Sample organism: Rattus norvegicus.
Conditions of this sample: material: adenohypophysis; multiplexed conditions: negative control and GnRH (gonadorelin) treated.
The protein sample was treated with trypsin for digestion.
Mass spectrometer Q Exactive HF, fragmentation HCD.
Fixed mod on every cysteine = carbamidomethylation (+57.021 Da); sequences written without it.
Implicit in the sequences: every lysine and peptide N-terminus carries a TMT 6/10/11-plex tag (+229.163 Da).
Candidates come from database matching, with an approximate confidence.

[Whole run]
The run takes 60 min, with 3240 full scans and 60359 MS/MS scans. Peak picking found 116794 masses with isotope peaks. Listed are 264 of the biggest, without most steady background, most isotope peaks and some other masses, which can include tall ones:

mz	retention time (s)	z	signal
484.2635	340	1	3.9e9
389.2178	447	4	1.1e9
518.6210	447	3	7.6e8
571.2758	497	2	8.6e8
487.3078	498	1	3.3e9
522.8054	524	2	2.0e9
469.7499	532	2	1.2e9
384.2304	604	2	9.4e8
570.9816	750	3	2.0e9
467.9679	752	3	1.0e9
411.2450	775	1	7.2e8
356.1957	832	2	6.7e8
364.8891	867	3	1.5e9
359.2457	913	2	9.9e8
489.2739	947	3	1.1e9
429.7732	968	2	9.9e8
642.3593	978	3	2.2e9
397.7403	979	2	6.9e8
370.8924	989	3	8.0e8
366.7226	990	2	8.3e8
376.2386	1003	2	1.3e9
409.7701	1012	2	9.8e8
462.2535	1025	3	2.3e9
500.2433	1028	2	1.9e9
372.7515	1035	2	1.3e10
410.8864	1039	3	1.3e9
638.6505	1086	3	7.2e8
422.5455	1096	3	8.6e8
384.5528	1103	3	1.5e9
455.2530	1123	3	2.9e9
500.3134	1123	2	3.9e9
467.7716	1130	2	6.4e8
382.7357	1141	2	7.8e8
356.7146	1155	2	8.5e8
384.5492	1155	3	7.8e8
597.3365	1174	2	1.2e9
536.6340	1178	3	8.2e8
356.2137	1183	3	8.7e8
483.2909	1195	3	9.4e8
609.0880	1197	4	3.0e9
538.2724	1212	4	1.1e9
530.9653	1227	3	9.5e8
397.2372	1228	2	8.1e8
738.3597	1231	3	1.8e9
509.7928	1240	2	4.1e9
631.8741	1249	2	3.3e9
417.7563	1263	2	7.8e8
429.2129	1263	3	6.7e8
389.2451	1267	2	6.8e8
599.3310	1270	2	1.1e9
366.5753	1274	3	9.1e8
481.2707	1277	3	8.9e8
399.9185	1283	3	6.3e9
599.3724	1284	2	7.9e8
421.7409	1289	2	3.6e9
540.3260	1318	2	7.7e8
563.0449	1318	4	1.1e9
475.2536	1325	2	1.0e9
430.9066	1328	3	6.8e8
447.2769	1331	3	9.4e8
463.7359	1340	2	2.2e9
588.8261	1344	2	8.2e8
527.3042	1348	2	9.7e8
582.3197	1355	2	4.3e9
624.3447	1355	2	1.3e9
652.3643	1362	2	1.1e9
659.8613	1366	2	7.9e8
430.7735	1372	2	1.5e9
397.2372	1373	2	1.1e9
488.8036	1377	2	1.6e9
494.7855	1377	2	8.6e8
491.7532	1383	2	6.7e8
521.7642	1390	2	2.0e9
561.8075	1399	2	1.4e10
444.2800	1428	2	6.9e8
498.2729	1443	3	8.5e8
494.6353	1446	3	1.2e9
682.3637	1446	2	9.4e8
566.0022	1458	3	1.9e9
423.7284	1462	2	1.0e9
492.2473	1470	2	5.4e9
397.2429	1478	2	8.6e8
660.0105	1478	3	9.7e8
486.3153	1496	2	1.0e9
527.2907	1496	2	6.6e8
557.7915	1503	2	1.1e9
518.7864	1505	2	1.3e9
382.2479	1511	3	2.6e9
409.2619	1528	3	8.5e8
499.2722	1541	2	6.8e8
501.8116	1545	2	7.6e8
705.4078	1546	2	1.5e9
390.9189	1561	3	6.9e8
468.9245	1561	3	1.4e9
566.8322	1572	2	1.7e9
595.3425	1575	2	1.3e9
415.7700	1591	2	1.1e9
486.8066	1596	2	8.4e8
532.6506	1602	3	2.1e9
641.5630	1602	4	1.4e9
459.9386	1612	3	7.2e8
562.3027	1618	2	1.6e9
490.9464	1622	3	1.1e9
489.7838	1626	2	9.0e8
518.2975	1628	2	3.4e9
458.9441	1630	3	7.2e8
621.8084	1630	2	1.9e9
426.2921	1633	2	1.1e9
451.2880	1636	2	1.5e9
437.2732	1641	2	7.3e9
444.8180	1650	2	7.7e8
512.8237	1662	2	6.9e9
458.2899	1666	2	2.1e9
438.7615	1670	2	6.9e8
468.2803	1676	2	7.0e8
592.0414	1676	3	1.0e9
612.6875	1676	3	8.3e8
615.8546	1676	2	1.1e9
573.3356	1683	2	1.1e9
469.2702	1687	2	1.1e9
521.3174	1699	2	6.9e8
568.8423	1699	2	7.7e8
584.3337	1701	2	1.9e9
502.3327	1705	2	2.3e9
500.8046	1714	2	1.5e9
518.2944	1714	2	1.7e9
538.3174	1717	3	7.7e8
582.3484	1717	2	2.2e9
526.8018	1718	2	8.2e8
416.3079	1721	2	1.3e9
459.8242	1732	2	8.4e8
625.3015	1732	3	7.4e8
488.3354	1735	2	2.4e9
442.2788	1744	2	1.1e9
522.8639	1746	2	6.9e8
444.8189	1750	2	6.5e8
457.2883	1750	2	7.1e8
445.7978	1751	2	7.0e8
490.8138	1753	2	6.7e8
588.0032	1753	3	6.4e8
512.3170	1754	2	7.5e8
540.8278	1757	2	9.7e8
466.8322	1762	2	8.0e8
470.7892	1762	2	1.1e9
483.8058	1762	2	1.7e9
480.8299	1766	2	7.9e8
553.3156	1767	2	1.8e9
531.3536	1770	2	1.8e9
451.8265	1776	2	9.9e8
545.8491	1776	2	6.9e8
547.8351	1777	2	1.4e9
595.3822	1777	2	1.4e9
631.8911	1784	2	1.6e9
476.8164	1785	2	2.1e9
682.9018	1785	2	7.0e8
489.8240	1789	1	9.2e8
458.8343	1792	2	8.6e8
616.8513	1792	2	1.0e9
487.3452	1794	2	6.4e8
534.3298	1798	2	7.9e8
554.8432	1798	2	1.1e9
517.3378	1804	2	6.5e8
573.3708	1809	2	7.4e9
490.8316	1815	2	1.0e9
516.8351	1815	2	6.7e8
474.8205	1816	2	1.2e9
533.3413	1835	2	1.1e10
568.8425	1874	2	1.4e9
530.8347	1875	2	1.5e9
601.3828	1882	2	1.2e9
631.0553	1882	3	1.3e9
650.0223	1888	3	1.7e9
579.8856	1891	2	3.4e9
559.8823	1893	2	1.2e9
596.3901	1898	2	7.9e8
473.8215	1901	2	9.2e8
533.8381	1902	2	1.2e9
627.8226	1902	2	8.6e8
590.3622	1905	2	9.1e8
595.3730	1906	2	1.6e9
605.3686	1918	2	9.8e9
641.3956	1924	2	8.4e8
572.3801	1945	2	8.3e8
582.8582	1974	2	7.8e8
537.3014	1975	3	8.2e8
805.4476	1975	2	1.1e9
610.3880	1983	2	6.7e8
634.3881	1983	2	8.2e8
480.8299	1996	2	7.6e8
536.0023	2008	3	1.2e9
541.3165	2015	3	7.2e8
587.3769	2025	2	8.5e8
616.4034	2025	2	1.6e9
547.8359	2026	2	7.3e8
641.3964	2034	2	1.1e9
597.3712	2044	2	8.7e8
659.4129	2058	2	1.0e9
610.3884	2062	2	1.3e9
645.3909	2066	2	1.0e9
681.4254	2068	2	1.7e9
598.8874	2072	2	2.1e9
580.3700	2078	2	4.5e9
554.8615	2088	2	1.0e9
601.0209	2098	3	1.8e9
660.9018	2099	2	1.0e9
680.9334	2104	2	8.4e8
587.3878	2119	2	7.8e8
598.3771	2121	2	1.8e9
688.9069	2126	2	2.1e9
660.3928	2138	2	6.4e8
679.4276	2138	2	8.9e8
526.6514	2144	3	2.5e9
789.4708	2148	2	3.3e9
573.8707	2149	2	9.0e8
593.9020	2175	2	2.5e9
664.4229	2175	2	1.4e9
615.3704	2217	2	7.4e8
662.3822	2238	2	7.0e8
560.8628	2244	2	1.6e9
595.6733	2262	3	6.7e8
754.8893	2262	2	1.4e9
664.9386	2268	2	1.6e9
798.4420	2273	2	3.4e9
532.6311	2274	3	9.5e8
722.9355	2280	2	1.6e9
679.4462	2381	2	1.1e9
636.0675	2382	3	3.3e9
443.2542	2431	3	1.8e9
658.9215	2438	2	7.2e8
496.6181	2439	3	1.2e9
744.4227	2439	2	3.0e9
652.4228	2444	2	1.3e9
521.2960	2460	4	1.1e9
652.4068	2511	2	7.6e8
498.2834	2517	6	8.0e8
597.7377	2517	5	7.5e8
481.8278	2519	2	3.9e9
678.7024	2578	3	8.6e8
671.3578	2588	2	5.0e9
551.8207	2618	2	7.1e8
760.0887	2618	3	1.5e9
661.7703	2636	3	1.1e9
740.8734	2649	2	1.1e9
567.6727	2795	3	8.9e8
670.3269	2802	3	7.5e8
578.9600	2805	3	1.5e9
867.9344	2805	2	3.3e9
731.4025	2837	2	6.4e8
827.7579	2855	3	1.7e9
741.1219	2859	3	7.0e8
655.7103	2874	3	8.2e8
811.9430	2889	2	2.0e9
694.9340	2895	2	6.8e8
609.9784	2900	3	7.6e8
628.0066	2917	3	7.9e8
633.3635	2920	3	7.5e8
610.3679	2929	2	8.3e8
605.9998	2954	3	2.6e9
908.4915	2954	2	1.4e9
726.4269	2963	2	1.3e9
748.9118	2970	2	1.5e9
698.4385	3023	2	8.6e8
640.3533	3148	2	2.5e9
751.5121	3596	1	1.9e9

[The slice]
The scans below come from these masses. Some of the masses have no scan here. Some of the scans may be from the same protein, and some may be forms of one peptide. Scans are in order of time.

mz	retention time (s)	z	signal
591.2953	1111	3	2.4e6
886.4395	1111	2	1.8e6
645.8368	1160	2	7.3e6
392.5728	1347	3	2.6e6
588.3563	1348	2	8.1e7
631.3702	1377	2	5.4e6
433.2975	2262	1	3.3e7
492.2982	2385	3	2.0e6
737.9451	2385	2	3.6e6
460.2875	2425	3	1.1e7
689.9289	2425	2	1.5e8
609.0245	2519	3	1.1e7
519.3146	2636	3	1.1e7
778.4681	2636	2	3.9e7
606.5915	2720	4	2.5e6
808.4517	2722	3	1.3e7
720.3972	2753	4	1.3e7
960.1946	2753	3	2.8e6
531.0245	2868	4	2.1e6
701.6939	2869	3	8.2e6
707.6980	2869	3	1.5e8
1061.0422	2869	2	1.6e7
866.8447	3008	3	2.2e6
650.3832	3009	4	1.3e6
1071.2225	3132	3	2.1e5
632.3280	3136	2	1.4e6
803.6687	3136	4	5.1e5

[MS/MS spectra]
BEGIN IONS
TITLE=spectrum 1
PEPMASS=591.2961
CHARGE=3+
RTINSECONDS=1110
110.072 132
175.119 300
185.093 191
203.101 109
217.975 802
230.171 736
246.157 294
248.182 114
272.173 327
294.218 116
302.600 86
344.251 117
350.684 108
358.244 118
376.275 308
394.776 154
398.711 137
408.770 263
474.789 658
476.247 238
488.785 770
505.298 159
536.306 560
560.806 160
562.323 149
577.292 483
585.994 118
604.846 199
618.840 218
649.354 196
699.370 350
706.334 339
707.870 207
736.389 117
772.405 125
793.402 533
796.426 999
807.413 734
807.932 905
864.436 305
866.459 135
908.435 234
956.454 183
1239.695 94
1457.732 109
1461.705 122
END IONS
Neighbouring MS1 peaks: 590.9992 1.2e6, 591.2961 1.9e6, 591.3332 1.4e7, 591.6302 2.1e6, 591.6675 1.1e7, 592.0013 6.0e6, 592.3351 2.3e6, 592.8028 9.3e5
Interpreted peaks:
cleaved tag	230.17
b6	793.40
y5	577.29
y6	706.33
b7	864.44
y1	175.12
y2	246.16
y4	476.25
y8	908.44
b4	649.35
b2	505.30
b3	562.32
b5	736.39
Best hit: FQGSSGATTETTEAR
Posterior probability: 99%
Source protein: [histone H3]-lysine(4) N-methyltransferase (Setd1a, A0A0G2K6T6)

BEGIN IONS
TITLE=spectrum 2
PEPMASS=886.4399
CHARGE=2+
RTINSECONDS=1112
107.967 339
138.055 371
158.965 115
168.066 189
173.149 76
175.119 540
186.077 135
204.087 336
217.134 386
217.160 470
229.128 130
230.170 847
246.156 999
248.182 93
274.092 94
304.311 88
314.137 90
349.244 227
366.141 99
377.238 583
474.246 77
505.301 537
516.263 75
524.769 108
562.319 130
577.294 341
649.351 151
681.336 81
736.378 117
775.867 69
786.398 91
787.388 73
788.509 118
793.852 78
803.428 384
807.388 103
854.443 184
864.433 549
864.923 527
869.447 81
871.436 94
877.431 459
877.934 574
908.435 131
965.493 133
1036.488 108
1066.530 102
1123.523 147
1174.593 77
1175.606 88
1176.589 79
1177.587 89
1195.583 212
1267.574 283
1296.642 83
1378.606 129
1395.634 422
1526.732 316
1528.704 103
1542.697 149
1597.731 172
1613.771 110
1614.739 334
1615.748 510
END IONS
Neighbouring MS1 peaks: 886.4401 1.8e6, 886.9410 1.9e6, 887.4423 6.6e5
Same neutral mass as scan 1, in a different charge state and at about the same time. Shared peaks include scan 1's b3, b4, b5, b7, y1, y2, y5 and y8.
Interpreted peaks:
y2	246.16
cleaved tag	230.17
b1	377.24
precursor-17(2+)	877.93
b7	864.43
y1	175.12
b2	505.30
precursor-18(2+)	877.43
y14	1395.63
y5	577.29
b13	1526.73
y13	1267.57
a1	349.24
b10	1195.58
b14	1597.73
b4	649.35
y11	1123.52
b8	965.49
y8	908.44
y2-17	229.13
b3	562.32
y14-17	1378.61
b5	736.38
y10	1036.49
y7	807.39
b9	1066.53
b10-18	1177.59
b11	1296.64
Best hit: FQGSSGATTETTEAR
Posterior probability: 99%
Source protein: [histone H3]-lysine(4) N-methyltransferase (Setd1a, A0A0G2K6T6)

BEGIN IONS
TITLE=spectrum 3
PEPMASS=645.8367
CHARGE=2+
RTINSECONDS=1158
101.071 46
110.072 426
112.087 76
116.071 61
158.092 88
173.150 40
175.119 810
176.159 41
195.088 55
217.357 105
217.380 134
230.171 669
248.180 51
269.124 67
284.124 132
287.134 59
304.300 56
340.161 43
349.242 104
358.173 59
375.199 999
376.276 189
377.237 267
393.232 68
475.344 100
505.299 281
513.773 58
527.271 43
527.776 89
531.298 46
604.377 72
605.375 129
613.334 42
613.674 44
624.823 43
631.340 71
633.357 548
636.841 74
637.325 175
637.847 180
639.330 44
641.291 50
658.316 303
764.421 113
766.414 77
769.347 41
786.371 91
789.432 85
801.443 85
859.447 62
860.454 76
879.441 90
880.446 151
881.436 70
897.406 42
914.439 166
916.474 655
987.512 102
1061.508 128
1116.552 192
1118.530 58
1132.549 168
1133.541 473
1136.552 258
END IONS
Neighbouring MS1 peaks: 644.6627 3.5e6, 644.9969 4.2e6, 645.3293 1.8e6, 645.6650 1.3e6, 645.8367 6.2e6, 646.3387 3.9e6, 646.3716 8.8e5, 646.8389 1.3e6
Interpreted peaks:
y3	375.20
y1	175.12
cleaved tag	230.17
b6	916.47
b3	633.36
y6	658.32
b2	505.30
b1	377.24
b8	1116.55
precursor-17(2+)	637.33
y8	914.44
internal-PAD	284.12
a1	349.24
b7	987.51
y7	786.37
y1-17	158.09
b5	801.44
Imm-R-17	112.09
y3-17	358.17
y2-17	287.13
y6-17	641.29
Imm-Q	101.07
y8-17	897.41
y7-17	769.35
Best hit: FQQPADAER
Posterior probability: 99%
Source protein: Polyadenylate-binding protein 1 (Pabpc1, Q9EPH8)

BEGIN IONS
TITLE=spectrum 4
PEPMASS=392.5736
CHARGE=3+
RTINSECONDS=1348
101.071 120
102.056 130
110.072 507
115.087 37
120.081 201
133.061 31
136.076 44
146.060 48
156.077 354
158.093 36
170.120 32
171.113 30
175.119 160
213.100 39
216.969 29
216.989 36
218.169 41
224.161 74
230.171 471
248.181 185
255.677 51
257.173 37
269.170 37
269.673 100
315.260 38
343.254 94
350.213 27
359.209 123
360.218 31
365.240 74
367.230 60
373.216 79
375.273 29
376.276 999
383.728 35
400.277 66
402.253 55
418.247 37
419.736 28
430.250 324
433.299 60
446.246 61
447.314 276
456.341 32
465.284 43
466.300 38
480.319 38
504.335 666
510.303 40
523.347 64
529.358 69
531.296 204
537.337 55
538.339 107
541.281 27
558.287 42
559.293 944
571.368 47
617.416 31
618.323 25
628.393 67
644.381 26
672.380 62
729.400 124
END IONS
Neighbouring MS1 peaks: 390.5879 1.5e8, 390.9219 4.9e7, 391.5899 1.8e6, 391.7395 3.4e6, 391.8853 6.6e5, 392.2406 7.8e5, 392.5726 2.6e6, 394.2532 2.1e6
Interpreted peaks:
y1	376.28
b3	559.29
y3	504.34
cleaved tag	230.17
b2	430.25
y2	447.31
a3	531.30
Imm-E	102.06
b5	729.40
b1	359.21
y2(2+)	224.16
b4	672.38
a2	402.25
y4	617.42
internal-LG	171.11
b3-18	541.28
a4	644.38
Best hit: EAELGAK
Posterior probability: 99%
Source protein: a variant or close relative of Polyadenylate-binding protein 1 (Pabpc1, Q9EPH8)

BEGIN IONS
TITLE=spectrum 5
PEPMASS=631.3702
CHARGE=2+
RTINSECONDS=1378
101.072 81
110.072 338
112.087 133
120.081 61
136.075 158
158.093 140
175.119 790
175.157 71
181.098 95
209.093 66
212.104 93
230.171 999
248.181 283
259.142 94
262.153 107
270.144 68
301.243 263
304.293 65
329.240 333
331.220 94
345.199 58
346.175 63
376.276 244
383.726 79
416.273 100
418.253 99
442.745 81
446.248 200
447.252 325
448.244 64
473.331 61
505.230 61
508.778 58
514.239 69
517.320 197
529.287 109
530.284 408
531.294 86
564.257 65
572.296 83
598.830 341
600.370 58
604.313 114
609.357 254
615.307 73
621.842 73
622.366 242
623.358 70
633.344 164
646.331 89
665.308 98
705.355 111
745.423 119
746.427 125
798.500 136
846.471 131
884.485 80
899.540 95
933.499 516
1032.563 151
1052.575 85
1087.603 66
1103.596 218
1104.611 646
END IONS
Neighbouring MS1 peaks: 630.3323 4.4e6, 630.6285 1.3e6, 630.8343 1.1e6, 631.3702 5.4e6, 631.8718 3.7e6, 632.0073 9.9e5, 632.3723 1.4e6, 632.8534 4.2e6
Interpreted peaks:
cleaved tag	230.17
y1	175.12
y9	933.50
b1	329.24
a1	301.24
precursor-18(2+)	622.37
b3	517.32
y1-17	158.09
b6	798.50
Imm-R-17	112.09
y8	846.47
y7	745.42
b2	416.27
b7	899.54
y2-17	259.14
y6-17	615.31
internal-PAT	270.14
y3-17	346.18
Best hit: VSTLPATSTR
Posterior probability: 99%
Source protein: Trafficking protein particle complex subunit 9 (Trappc9, E9PU02)

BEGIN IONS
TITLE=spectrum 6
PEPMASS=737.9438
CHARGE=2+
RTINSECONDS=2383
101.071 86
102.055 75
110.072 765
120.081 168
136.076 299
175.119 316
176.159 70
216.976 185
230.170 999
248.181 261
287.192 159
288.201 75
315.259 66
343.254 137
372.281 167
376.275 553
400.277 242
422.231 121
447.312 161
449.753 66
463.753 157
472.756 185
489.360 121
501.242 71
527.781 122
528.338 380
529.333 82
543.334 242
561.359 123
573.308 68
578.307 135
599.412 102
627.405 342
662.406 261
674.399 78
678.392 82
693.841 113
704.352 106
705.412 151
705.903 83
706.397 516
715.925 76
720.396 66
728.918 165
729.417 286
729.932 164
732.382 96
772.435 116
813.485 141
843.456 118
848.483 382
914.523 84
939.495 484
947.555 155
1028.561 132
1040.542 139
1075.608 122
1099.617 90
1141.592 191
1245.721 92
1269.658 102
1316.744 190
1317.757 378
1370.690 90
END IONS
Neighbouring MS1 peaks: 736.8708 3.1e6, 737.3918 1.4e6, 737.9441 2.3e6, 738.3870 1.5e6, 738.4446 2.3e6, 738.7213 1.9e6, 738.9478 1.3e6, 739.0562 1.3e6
Interpreted peaks:
cleaved tag	230.17
y1	376.28
y5	848.48
b3	528.34
b4	627.41
precursor-17(2+)	729.42
y4	662.41
b2	400.28
a2	372.28
y2	447.31
b1	287.19
y6	947.56
b5	813.49
b7	1028.56
y3	561.36
y7	1075.61
a4	599.41
b8	1099.62
Imm-Q	101.07
b6	914.52
Best hit: GIQVWTNAK
Posterior probability: 99%
Source protein: Sorting nexin 4 (Snx4, E9PU13)

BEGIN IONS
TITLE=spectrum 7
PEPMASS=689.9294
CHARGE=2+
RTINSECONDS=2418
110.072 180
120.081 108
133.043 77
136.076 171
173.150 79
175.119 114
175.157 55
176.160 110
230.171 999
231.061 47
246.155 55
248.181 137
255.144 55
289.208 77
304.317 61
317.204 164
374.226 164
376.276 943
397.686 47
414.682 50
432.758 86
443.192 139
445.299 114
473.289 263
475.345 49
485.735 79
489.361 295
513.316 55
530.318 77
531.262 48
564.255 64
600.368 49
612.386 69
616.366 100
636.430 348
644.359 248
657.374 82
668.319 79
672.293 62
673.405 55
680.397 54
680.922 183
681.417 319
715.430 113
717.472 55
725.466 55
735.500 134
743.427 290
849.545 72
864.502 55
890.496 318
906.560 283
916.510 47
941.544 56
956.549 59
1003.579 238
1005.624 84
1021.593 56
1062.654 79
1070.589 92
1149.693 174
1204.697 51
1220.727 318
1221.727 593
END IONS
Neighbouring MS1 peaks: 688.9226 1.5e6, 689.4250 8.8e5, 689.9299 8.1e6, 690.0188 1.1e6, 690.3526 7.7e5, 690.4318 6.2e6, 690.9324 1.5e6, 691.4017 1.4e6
Interpreted peaks:
cleaved tag	230.17
y1	376.28
y3	636.43
precursor-17(2+)	681.42
b7	890.50
y2	489.36
b6	743.43
y6	906.56
b3	473.29
b5	644.36
b8	1003.58
precursor-18(2+)	680.92
b2	374.23
b1	317.20
y4	735.50
a3	445.30
a6	715.43
Imm-F	120.08
a5	616.37
y7	1005.62
y8	1062.65
a1	289.21
b4	530.32
y5	849.55
Best hit: SGVGNVFIK
Posterior probability: 99%
Source protein: a variant or close relative of Polyadenylate-binding protein 1 (Pabpc1, Q9EPH8)

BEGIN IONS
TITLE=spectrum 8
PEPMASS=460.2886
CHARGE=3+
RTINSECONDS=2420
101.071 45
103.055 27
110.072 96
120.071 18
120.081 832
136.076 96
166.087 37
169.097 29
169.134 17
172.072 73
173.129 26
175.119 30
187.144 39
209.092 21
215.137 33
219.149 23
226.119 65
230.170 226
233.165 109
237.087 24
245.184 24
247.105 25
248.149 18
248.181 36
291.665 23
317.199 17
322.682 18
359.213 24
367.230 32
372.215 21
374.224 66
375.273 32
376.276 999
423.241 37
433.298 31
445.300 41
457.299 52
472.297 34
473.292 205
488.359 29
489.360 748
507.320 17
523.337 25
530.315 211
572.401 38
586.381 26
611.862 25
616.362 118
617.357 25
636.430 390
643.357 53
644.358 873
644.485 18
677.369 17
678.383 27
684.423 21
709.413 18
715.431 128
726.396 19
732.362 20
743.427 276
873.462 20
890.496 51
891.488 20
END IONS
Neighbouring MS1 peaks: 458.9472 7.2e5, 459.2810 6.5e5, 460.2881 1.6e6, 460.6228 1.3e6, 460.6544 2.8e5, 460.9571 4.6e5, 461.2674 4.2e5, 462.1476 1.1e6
The same neutral mass as scan 7, in a different charge state and at about the same time. Shared peaks include scan 7's b3, b4, b5, b6, b7, y1, y2 and y3.
Interpreted peaks:
y1	376.28
b5	644.36
Imm-F	120.08
y2	489.36
y3	636.43
b6	743.43
cleaved tag	230.17
b4	530.32
b3	473.29
a6	715.43
a5	616.36
internal-GN	172.07
b2	374.22
b7	890.50
a3	445.30
y2(2+)	245.18
b7-17	873.46
b6-17	726.40
b1	317.20
Best hit: SGVGNVFIK
Posterior probability: 99%
Source protein: a variant or close relative of Polyadenylate-binding protein 1 (Pabpc1, Q9EPH8)

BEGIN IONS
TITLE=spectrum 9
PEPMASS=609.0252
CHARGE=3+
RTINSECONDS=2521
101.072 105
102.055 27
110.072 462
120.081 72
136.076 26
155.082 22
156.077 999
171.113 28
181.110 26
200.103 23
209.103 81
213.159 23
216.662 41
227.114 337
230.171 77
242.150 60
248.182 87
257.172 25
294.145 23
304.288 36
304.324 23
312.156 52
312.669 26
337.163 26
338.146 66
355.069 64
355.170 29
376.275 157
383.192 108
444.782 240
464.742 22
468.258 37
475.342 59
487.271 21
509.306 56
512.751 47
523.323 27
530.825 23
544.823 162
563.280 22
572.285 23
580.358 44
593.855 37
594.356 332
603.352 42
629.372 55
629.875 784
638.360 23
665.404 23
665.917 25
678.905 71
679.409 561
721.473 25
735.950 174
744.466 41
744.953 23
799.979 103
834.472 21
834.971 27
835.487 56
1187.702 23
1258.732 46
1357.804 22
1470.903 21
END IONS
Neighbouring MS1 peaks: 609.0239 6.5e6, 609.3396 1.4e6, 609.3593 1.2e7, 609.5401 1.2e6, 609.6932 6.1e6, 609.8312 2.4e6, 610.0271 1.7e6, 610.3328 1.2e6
Interpreted peaks:
y1	156.08
b8(2+)	629.88
b9(2+)	679.41
Imm-H	110.07
y2	227.11
b7(2+)	594.36
b4(2+)	444.78
b10(2+)	735.95
b6(2+)	544.82
Imm-Q	101.07
b11(2+)	799.98
y2-18	209.10
cleaved tag	230.17
y3-17	338.15
internal-LQ	242.15
b5(2+)	509.31
b8	1258.73
precursor-17(3+)	603.35
y4	468.26
y3	355.17
internal-AV	171.11
Imm-E	102.06
y3-18	337.16
y6	638.36
b7	1187.70
internal-QA	200.10
internal-VL	213.16
b9	1357.80
b10	1470.90
Best hit: SKVDEAVAVLQAH
Posterior probability: 99%
Source protein: Polyadenylate-binding protein 1 (Pabpc1, Q9EPH8)

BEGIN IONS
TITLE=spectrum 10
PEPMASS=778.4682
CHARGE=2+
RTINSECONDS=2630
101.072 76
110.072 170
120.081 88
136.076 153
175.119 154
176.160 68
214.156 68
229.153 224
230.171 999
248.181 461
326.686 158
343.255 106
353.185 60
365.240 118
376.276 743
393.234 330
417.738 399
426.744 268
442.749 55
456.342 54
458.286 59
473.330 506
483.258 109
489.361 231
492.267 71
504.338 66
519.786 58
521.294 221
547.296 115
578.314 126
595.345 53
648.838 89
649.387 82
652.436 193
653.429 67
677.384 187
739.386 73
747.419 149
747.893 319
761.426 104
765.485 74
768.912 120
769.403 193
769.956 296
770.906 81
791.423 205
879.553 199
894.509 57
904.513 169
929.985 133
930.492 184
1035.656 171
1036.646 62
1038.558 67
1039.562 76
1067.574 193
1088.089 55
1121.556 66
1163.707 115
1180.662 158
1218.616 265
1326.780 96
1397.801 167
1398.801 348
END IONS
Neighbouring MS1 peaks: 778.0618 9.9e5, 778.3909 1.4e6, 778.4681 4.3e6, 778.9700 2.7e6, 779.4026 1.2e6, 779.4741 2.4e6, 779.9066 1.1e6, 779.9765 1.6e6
Interpreted peaks:
cleaved tag	230.17
y1	376.28
b1	393.23
precursor-17(2+)	769.96
y2	489.36
b2	521.29
b5	791.42
y5	879.55
b7	1067.57
b4	677.38
b6	904.51
b8	1180.66
Imm-Y	136.08
b3	578.31
a1	365.24
y8	1163.71
a4	649.39
Imm-Q	101.07
Best hit: YQGVNLYIK
Posterior probability: 99%
Source protein: a variant or close relative of Polyadenylate-binding protein 1 (Pabpc1, Q9EPH8)

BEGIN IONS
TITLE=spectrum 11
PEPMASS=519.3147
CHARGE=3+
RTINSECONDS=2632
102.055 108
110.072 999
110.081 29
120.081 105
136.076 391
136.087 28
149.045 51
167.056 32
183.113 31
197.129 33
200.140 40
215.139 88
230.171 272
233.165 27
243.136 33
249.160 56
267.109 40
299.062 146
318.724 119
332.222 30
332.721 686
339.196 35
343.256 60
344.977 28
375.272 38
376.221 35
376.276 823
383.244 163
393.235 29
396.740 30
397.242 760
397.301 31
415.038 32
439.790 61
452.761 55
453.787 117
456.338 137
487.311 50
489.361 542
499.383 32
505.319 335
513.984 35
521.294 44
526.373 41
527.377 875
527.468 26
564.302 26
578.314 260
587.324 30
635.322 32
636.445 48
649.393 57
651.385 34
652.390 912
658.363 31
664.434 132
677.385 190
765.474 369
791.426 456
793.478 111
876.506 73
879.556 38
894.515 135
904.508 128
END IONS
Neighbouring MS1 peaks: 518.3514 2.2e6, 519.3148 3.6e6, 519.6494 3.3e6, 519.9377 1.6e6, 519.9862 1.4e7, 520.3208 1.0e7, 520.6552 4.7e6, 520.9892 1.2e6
The same neutral mass as scan 10, at another charge and at about the same time. The peaks in common include scan 10's b2, b3, b4, b5, b6, y1, y2 and y5.
Interpreted peaks:
y1	376.28
y2	489.36
b5	791.43
Imm-Y	136.08
cleaved tag	230.17
b3	578.31
b4	677.39
b6	904.51
a4	649.39
b2	521.29
y5	879.56
b1	393.24
Best hit: YQGVNLYIK
Posterior probability: 99%
Source protein: a variant or close relative of Polyadenylate-binding protein 1 (Pabpc1, Q9EPH8)
Probable co-eluting peptide: LLAHEIFEK [z=3] - b2 456.34, y2 505.32, b3 527.38, y3 652.39, b4 664.43, y4 765.47, b5 793.48, y5 894.52

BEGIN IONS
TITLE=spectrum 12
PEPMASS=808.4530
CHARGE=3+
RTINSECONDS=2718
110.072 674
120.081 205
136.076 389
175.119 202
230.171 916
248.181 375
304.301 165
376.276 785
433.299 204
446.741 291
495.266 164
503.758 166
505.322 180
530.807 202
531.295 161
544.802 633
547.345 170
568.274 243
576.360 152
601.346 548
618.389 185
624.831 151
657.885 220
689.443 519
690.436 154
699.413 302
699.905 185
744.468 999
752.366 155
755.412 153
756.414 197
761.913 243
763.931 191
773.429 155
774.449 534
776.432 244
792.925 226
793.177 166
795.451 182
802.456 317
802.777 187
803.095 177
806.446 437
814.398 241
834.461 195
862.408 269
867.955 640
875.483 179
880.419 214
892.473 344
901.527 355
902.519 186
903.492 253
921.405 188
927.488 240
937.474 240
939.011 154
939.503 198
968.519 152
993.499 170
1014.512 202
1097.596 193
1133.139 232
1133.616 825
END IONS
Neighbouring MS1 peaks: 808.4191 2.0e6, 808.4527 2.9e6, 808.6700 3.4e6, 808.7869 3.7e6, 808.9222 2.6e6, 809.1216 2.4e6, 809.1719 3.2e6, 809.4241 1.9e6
Interpreted peaks:
cleaved tag	230.17
y1	376.28
b14(2+)	867.96
y4	689.44
Imm-Y	136.08
y6	901.53
precursor-18(3+)	802.46
y14(2+)	903.49
b12(2+)	761.91
Imm-F	120.08
b6	834.46
precursor-17(3+)	802.78
b4	618.39
y12(2+)	795.45
y2	505.32
b3	547.35
y15(2+)	939.01
y3	576.36
Best hit: GFLASEQYGALRPDLAEK
Posterior probability: 90%
Source protein: 5', 3'-nucleotidase, cytosolic (Nt5c, D3ZWR1)

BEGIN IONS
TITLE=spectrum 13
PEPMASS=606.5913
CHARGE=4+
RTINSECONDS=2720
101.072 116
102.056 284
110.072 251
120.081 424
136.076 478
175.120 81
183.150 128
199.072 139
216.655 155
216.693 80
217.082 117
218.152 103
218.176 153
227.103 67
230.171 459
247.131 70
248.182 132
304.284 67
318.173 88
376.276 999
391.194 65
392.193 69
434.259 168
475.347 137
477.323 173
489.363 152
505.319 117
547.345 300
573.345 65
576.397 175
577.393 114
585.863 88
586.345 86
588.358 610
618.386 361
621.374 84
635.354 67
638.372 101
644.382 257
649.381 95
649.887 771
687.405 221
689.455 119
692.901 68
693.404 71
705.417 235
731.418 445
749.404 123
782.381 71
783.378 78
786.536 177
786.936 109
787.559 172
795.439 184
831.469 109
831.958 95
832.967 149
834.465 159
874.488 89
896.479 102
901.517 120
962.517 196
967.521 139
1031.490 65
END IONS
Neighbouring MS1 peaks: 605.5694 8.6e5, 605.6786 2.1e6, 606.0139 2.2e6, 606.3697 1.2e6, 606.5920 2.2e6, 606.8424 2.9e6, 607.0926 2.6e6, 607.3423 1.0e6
Same neutral mass as scan 12, at another charge and at about the same time. The peaks in common include that scan's b3, b4, b6, y1, y2, y6 and y12(2+).
Interpreted peaks:
y1	376.28
y10(2+)	649.89
Imm-Y	136.08
cleaved tag	230.17
y11(2+)	731.42
Imm-F	120.08
b4	618.39
b3	547.35
Imm-E	102.06
b5	705.42
b5-18	687.41
b7	962.52
y12(2+)	795.44
b2	434.26
b6	834.47
internal-SE-18	199.07
y6	901.52
y2	505.32
internal-SE	217.08
Imm-Q	101.07
y12-17(2+)	786.94
y8(2+)	585.86
y9(2+)	621.37
Best hit: GFLASEQYGALRPDLAEK
Posterior probability: 99%
Source protein: 5', 3'-nucleotidase, cytosolic (Nt5c, D3ZWR1)

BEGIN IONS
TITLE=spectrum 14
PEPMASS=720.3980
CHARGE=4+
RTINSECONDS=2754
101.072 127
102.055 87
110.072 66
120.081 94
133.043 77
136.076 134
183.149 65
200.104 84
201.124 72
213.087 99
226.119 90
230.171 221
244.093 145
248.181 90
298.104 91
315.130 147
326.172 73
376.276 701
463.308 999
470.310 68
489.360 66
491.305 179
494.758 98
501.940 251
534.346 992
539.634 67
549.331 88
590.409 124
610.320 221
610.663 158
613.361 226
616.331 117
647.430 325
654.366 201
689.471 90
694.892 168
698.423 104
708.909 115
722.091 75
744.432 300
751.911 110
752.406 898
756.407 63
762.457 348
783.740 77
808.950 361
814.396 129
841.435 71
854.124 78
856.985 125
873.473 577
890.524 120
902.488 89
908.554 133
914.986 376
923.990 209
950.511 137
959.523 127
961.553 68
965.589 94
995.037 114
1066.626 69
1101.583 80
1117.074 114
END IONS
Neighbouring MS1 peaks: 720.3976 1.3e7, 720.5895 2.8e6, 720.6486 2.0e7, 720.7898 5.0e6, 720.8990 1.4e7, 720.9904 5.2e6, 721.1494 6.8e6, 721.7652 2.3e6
Interpreted peaks:
y2	463.31
y3	534.35
b8(2+)	752.41
y1	376.28
b10(2+)	873.47
b11-18(2+)	914.99
b9(2+)	808.95
y5	762.46
y4	647.43
b8(3+)	501.94
b6(2+)	613.36
cleaved tag	230.17
b11(2+)	923.99
b7(2+)	694.89
internal-AQD	315.13
internal-QD	244.09
b12-18(2+)	950.51
Imm-Y	136.08
Imm-Q	101.07
y6	890.52
b11(3+)	616.33
b13(2+)	995.04
b5(2+)	549.33
Imm-E	102.06
internal-AQ	200.10
y7	961.55
b9(3+)	539.63
Imm-H	110.07
Best hit: KHELMQYDLETAAQDLASK
Posterior probability: 99%
Source protein: Sorting nexin 4 (Snx4, E9PU13)

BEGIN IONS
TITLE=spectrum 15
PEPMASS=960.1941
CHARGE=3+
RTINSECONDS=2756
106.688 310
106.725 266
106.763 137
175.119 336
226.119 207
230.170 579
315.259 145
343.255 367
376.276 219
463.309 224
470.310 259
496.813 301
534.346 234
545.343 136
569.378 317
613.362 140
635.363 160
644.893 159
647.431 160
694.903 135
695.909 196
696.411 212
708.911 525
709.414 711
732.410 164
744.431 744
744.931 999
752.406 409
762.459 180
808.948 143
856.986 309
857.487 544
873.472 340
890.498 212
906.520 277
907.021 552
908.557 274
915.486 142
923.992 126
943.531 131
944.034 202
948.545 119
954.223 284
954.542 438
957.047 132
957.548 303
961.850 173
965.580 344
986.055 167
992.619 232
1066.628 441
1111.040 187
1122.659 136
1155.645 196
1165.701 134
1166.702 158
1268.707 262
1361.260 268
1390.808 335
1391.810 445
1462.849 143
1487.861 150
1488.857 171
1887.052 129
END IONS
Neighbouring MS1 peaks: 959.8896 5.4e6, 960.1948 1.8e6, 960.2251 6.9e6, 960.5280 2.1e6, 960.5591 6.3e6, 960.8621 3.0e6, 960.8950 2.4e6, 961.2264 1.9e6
Same neutral mass as scan 14, in a different charge state and at about the same time. Recurring here: scan 14's b9(2+), b10(2+), b11(2+), y1, y2, y3, y4 and y5.
Interpreted peaks:
cleaved tag	230.17
b8(2+)	752.41
b10(2+)	873.47
y3	534.35
y2	463.31
y1	376.28
y5	762.46
y4	647.43
b9(2+)	808.95
b11-17(2+)	915.49
b6(2+)	613.36
b11(2+)	923.99
Best hit: KHELMQYDLETAAQDLASK
Posterior probability: 99%
Source protein: Sorting nexin 4 (Snx4, E9PU13)

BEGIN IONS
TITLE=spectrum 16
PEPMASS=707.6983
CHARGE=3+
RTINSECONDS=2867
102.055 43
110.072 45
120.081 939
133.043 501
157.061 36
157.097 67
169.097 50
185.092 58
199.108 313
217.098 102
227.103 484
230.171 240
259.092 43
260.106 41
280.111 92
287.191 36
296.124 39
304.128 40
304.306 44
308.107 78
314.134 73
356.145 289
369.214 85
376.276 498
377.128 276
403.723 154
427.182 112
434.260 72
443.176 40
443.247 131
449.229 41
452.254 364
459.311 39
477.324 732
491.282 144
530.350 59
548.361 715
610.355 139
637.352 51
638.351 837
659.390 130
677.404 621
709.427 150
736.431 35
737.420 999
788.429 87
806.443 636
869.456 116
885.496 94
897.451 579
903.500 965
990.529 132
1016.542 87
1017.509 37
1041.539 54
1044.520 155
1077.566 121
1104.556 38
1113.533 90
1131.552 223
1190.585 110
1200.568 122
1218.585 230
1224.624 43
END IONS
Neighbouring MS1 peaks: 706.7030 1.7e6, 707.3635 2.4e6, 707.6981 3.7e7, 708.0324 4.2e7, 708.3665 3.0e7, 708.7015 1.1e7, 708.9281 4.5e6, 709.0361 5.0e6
Interpreted peaks:
b5	737.42
y6	903.50
Imm-F	120.08
b4	638.35
y2	477.32
y3	548.36
y5	806.44
y4	677.40
b6	897.45
Imm-C(cam)	133.04
y1	376.28
internal-PE	227.10
y6(2+)	452.25
internal-PE-28	199.11
internal-PEE	356.15
cleaved tag	230.17
b9	1218.59
b8	1131.55
b7	1044.52
y5(2+)	403.72
a5	709.43
b3	491.28
a4	610.36
y7	990.53
y6-18(2+)	443.25
y4-18	659.39
b9-18	1200.57
y8	1077.57
a6	869.46
internal-PEEA	427.18
a9	1190.59
y6-18	885.50
internal-CF-28	280.11
b8-18	1113.53
y5-18	788.43
internal-CF	308.11
internal-SPE	314.13
b2	434.26
internal-SP-28	157.10
y3-18	530.35
internal-SP	185.09
y9	1224.62
internal-EE	259.09
Imm-E	102.06
internal-VC	260.11
internal-SPEE	443.18
y2-18	459.31
internal-SPE-18	296.12
b1	287.19
Best hit: GFGFVCFSSPEEATK
Posterior probability: 99%
Source protein: Polyadenylate-binding protein 1 (Pabpc1, Q9EPH8)

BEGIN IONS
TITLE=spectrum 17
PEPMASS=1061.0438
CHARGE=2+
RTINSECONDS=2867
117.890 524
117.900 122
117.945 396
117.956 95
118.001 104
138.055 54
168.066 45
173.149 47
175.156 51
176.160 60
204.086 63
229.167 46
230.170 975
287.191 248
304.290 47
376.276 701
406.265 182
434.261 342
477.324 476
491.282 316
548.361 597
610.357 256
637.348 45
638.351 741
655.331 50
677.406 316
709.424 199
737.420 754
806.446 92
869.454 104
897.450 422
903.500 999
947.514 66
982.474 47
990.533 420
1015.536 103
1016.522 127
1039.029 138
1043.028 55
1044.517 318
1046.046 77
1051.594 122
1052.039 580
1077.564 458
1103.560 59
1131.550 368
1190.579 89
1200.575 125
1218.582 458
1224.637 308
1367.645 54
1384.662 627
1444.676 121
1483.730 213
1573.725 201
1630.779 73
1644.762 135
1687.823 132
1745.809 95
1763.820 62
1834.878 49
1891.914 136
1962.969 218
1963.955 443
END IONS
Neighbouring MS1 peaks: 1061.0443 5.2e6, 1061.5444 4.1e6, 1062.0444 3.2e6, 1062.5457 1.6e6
The same neutral mass as scan 16, in a different charge state and at about the same time. The peaks in common include scan 16's y2, y3, y4, y5, y6, y7, y8 and y9.
Interpreted peaks:
y6	903.50
cleaved tag	230.17
b5	737.42
b4	638.35
y1	376.28
y10	1384.66
y3	548.36
precursor-18(2+)	1052.04
y2	477.32
y8	1077.56
b9	1218.58
b6	897.45
y7	990.53
b8	1131.55
b2	434.26
b7	1044.52
b3	491.28
y4	677.41
y9	1224.64
a4	610.36
b1	287.19
y11	1483.73
b12	1573.73
a5	709.42
a2	406.27
b13	1644.76
y13	1687.82
a7	1016.52
b9-18	1200.58
b11	1444.68
a6	869.45
b14	1745.81
y5	806.45
a8	1103.56
y10-17	1367.65
y14	1834.88
Best hit: GFGFVCFSSPEEATK
Posterior probability: 99%
Source protein: Polyadenylate-binding protein 1 (Pabpc1, Q9EPH8)

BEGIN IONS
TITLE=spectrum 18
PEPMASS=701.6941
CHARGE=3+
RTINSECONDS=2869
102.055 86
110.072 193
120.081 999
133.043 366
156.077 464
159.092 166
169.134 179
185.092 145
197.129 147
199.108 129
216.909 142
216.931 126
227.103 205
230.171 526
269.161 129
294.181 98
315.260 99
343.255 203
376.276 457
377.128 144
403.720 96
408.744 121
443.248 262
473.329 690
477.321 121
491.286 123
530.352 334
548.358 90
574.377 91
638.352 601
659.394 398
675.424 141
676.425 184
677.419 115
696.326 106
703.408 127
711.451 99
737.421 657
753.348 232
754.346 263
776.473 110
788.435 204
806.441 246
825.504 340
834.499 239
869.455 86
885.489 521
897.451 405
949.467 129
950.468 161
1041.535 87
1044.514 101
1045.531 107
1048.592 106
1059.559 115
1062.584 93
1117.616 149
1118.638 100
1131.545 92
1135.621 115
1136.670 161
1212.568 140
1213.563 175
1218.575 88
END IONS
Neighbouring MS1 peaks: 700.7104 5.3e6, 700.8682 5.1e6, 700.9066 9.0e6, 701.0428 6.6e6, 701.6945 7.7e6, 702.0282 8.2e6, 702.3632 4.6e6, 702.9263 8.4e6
Interpreted peaks: none made
Best hit: unidentified

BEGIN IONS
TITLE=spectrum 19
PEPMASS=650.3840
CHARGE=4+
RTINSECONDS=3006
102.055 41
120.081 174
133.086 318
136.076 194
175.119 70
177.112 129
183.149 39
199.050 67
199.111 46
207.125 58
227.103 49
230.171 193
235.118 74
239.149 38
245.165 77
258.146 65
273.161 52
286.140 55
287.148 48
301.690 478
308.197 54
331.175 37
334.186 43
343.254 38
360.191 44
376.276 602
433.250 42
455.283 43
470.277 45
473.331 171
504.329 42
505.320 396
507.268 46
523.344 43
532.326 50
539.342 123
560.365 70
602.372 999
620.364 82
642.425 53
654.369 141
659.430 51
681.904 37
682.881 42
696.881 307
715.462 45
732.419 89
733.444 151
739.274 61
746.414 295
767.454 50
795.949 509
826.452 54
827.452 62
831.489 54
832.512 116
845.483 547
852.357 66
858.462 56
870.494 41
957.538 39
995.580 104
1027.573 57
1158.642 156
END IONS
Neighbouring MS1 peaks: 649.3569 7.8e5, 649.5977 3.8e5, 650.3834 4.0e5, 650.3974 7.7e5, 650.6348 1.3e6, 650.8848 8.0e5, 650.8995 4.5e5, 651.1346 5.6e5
Interpreted peaks:
y3	602.37
y1	376.28
b12(2+)	845.48
b11(2+)	795.95
y3(2+)	301.69
y2	505.32
b9(2+)	696.88
b10(2+)	746.41
Imm-Y	136.08
cleaved tag	230.17
b7	1158.64
b4	733.44
b5	832.51
b6	995.58
b3	620.36
internal-PH	235.12
internal-PH-28	207.13
internal-PPL	308.20
internal-PHVVV	532.33
internal-PE	227.10
y4	715.46
y6(2+)	455.28
internal-PHV	334.19
Imm-E	102.06
Best hit: NYLLVYYPHVVVPPLPEK
Posterior probability: 99%
Source protein: Sorting nexin 4 (Snx4, E9PU13)

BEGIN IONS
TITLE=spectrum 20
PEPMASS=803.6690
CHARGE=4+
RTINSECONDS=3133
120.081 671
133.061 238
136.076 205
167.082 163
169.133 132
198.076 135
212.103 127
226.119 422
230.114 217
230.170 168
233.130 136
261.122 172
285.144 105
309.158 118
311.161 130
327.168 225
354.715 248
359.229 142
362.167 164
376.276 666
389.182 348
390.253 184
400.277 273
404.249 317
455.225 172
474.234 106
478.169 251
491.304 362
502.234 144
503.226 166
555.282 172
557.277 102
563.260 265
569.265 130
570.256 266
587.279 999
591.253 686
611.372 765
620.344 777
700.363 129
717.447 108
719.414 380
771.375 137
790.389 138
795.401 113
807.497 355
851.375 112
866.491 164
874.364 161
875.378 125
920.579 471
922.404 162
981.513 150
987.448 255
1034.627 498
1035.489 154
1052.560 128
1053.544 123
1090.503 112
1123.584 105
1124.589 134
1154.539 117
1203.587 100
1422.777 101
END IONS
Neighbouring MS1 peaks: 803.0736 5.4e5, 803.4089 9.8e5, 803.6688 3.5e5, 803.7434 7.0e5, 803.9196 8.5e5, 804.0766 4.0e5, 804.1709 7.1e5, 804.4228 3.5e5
Interpreted peaks:
y5	587.28
b4	611.37
Imm-F	120.08
b8	1034.63
b7	920.58
b6	807.50
internal-PYQ	389.18
b2	400.28
y5-17	570.26
y1	133.06
internal-PQT	327.17
Imm-Y	136.08
y2	261.12
internal-PQTQ	455.23
cleaved tag	230.17
internal-NPYQ	503.23
y3	362.17
internal-PPSGY	502.23
y5-18	569.27
y6	700.36
internal-PNP	309.16
Best hit: AVPNPVINPYQPAPPSGYFMAAIPQTQN
Posterior probability: 90%
Source protein: Polyadenylate-binding protein 1 (Pabpc1, Q9EPH8)

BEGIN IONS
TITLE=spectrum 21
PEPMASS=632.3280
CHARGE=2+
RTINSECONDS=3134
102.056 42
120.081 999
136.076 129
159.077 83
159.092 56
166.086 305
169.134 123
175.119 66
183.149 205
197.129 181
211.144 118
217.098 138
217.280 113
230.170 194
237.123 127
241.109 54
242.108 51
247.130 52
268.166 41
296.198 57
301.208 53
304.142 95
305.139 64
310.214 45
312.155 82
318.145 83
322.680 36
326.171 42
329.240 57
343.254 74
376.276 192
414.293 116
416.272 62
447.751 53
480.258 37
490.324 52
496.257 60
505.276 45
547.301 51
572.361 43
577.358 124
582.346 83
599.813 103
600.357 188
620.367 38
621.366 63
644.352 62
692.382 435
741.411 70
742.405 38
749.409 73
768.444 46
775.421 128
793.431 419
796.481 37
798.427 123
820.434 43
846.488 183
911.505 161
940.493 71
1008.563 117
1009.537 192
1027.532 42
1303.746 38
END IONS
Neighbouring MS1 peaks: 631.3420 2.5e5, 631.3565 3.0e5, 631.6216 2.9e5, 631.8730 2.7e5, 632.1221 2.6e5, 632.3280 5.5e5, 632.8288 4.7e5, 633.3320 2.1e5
Interpreted peaks:
Imm-F	120.08
b4	692.38
b5	793.43
y1	166.09
cleaved tag	230.17
Imm-Y	136.08
b5-18	775.42
y2	237.12
b3	577.36
b2	414.29
internal-SA	159.08
b6	940.49
b1	301.21
b7	1027.53
Best hit: ALYDTFSAF
Posterior probability: 99%
Source protein: Polyadenylate-binding protein 1 (Pabpc1, Q9EPH8)

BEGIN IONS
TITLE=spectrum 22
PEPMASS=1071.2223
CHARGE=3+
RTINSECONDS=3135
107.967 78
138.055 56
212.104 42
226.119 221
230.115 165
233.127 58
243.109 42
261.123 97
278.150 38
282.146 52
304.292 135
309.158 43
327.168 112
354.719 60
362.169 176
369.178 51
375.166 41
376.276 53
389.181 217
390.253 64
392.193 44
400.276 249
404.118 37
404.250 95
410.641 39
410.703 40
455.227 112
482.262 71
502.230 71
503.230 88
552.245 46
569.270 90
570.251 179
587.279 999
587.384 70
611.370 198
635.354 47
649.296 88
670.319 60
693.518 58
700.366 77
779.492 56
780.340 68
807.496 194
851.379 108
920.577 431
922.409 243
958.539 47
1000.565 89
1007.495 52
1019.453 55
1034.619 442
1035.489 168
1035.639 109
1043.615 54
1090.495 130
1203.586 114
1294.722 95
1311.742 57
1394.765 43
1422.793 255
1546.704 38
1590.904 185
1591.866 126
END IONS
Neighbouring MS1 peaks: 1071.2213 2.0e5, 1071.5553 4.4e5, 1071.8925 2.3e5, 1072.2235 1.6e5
Same neutral mass as scan 20, in a different charge state and at about the same time. Shared peaks include that scan's b4, b6, b7, b8, y2, y3, y5 and y6.
Interpreted peaks:
y5	587.28
b8	1034.62
b7	920.58
b11	1422.79
b2	400.28
internal-QP	226.12
internal-PYQ	389.18
b4	611.37
b6	807.50
b13	1590.90
y5-17	570.25
y3	362.17
internal-QT	230.12
internal-PQTQ	455.23
internal-PQT	327.17
y2	261.12
b10	1294.72
y5-18	569.27
internal-PPSGYF	649.30
y6	700.37
internal-PPSGY	502.23
internal-PPS	282.15
internal-PNPVIN	635.35
internal-PSGYF	552.25
internal-PNP	309.16
y2-18	243.11
internal-PN	212.10
internal-NPY	375.17
Best hit: AVPNPVINPYQPAPPSGYFMAAIPQTQN
Posterior probability: 90%
Source protein: Polyadenylate-binding protein 1 (Pabpc1, Q9EPH8)

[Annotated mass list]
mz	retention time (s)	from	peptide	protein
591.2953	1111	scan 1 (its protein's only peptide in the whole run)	FQGSSGATTETTEAR	Setd1a (rests on one peptide)
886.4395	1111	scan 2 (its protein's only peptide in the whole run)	FQGSSGATTETTEAR	Setd1a (rests on one peptide)
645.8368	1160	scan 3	FQQPADAER	Pabpc1
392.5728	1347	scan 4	EAELGAK	a variant or close relative of Pabpc1
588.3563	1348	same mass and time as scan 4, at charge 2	EAELGAK	a variant or close relative of Pabpc1
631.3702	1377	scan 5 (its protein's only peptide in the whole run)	VSTLPATSTR	Trappc9 (rests on one peptide)
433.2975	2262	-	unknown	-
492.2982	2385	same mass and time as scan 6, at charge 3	GIQVWTNAK	Snx4
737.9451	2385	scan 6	GIQVWTNAK	Snx4
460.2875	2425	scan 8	SGVGNVFIK	a variant or close relative of Pabpc1
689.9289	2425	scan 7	SGVGNVFIK	a variant or close relative of Pabpc1
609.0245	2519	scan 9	SKVDEAVAVLQAH	Pabpc1
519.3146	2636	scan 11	YQGVNLYIK	a variant or close relative of Pabpc1
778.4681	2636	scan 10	YQGVNLYIK	a variant or close relative of Pabpc1
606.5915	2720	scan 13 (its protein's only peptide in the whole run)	GFLASEQYGALRPDLAEK	Nt5c (rests on one peptide)
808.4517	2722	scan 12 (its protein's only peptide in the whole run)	GFLASEQYGALRPDLAEK	Nt5c (rests on one peptide)
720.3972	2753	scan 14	KHELMQYDLETAAQDLASK	Snx4
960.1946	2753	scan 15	KHELMQYDLETAAQDLASK	Snx4
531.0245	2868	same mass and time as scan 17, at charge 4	GFGFVCFSSPEEATK	Pabpc1
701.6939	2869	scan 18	unknown	-
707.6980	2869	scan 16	GFGFVCFSSPEEATK	Pabpc1
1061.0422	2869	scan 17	GFGFVCFSSPEEATK	Pabpc1
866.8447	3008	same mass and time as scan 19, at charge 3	NYLLVYYPHVVVPPLPEK	Snx4
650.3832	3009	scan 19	NYLLVYYPHVVVPPLPEK	Snx4
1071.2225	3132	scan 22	AVPNPVINPYQPAPPSGYFMAAIPQTQN	Pabpc1
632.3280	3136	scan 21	ALYDTFSAF	Pabpc1
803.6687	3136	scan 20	AVPNPVINPYQPAPPSGYFMAAIPQTQN	Pabpc1

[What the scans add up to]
- Scans 3, 4, 7, 8, 9, 10, 11, 16, 17, 20, 21 and 22: 8 peptides of Polyadenylate-binding protein 1 (Pabpc1, Q9EPH8) or of its close relatives.
- Scans 6, 14, 15 and 19: 3 peptides of Sorting nexin 4 (Snx4, E9PU13). These scans cover residues 115-132, 320-338 and 436-444 of its 450 residues.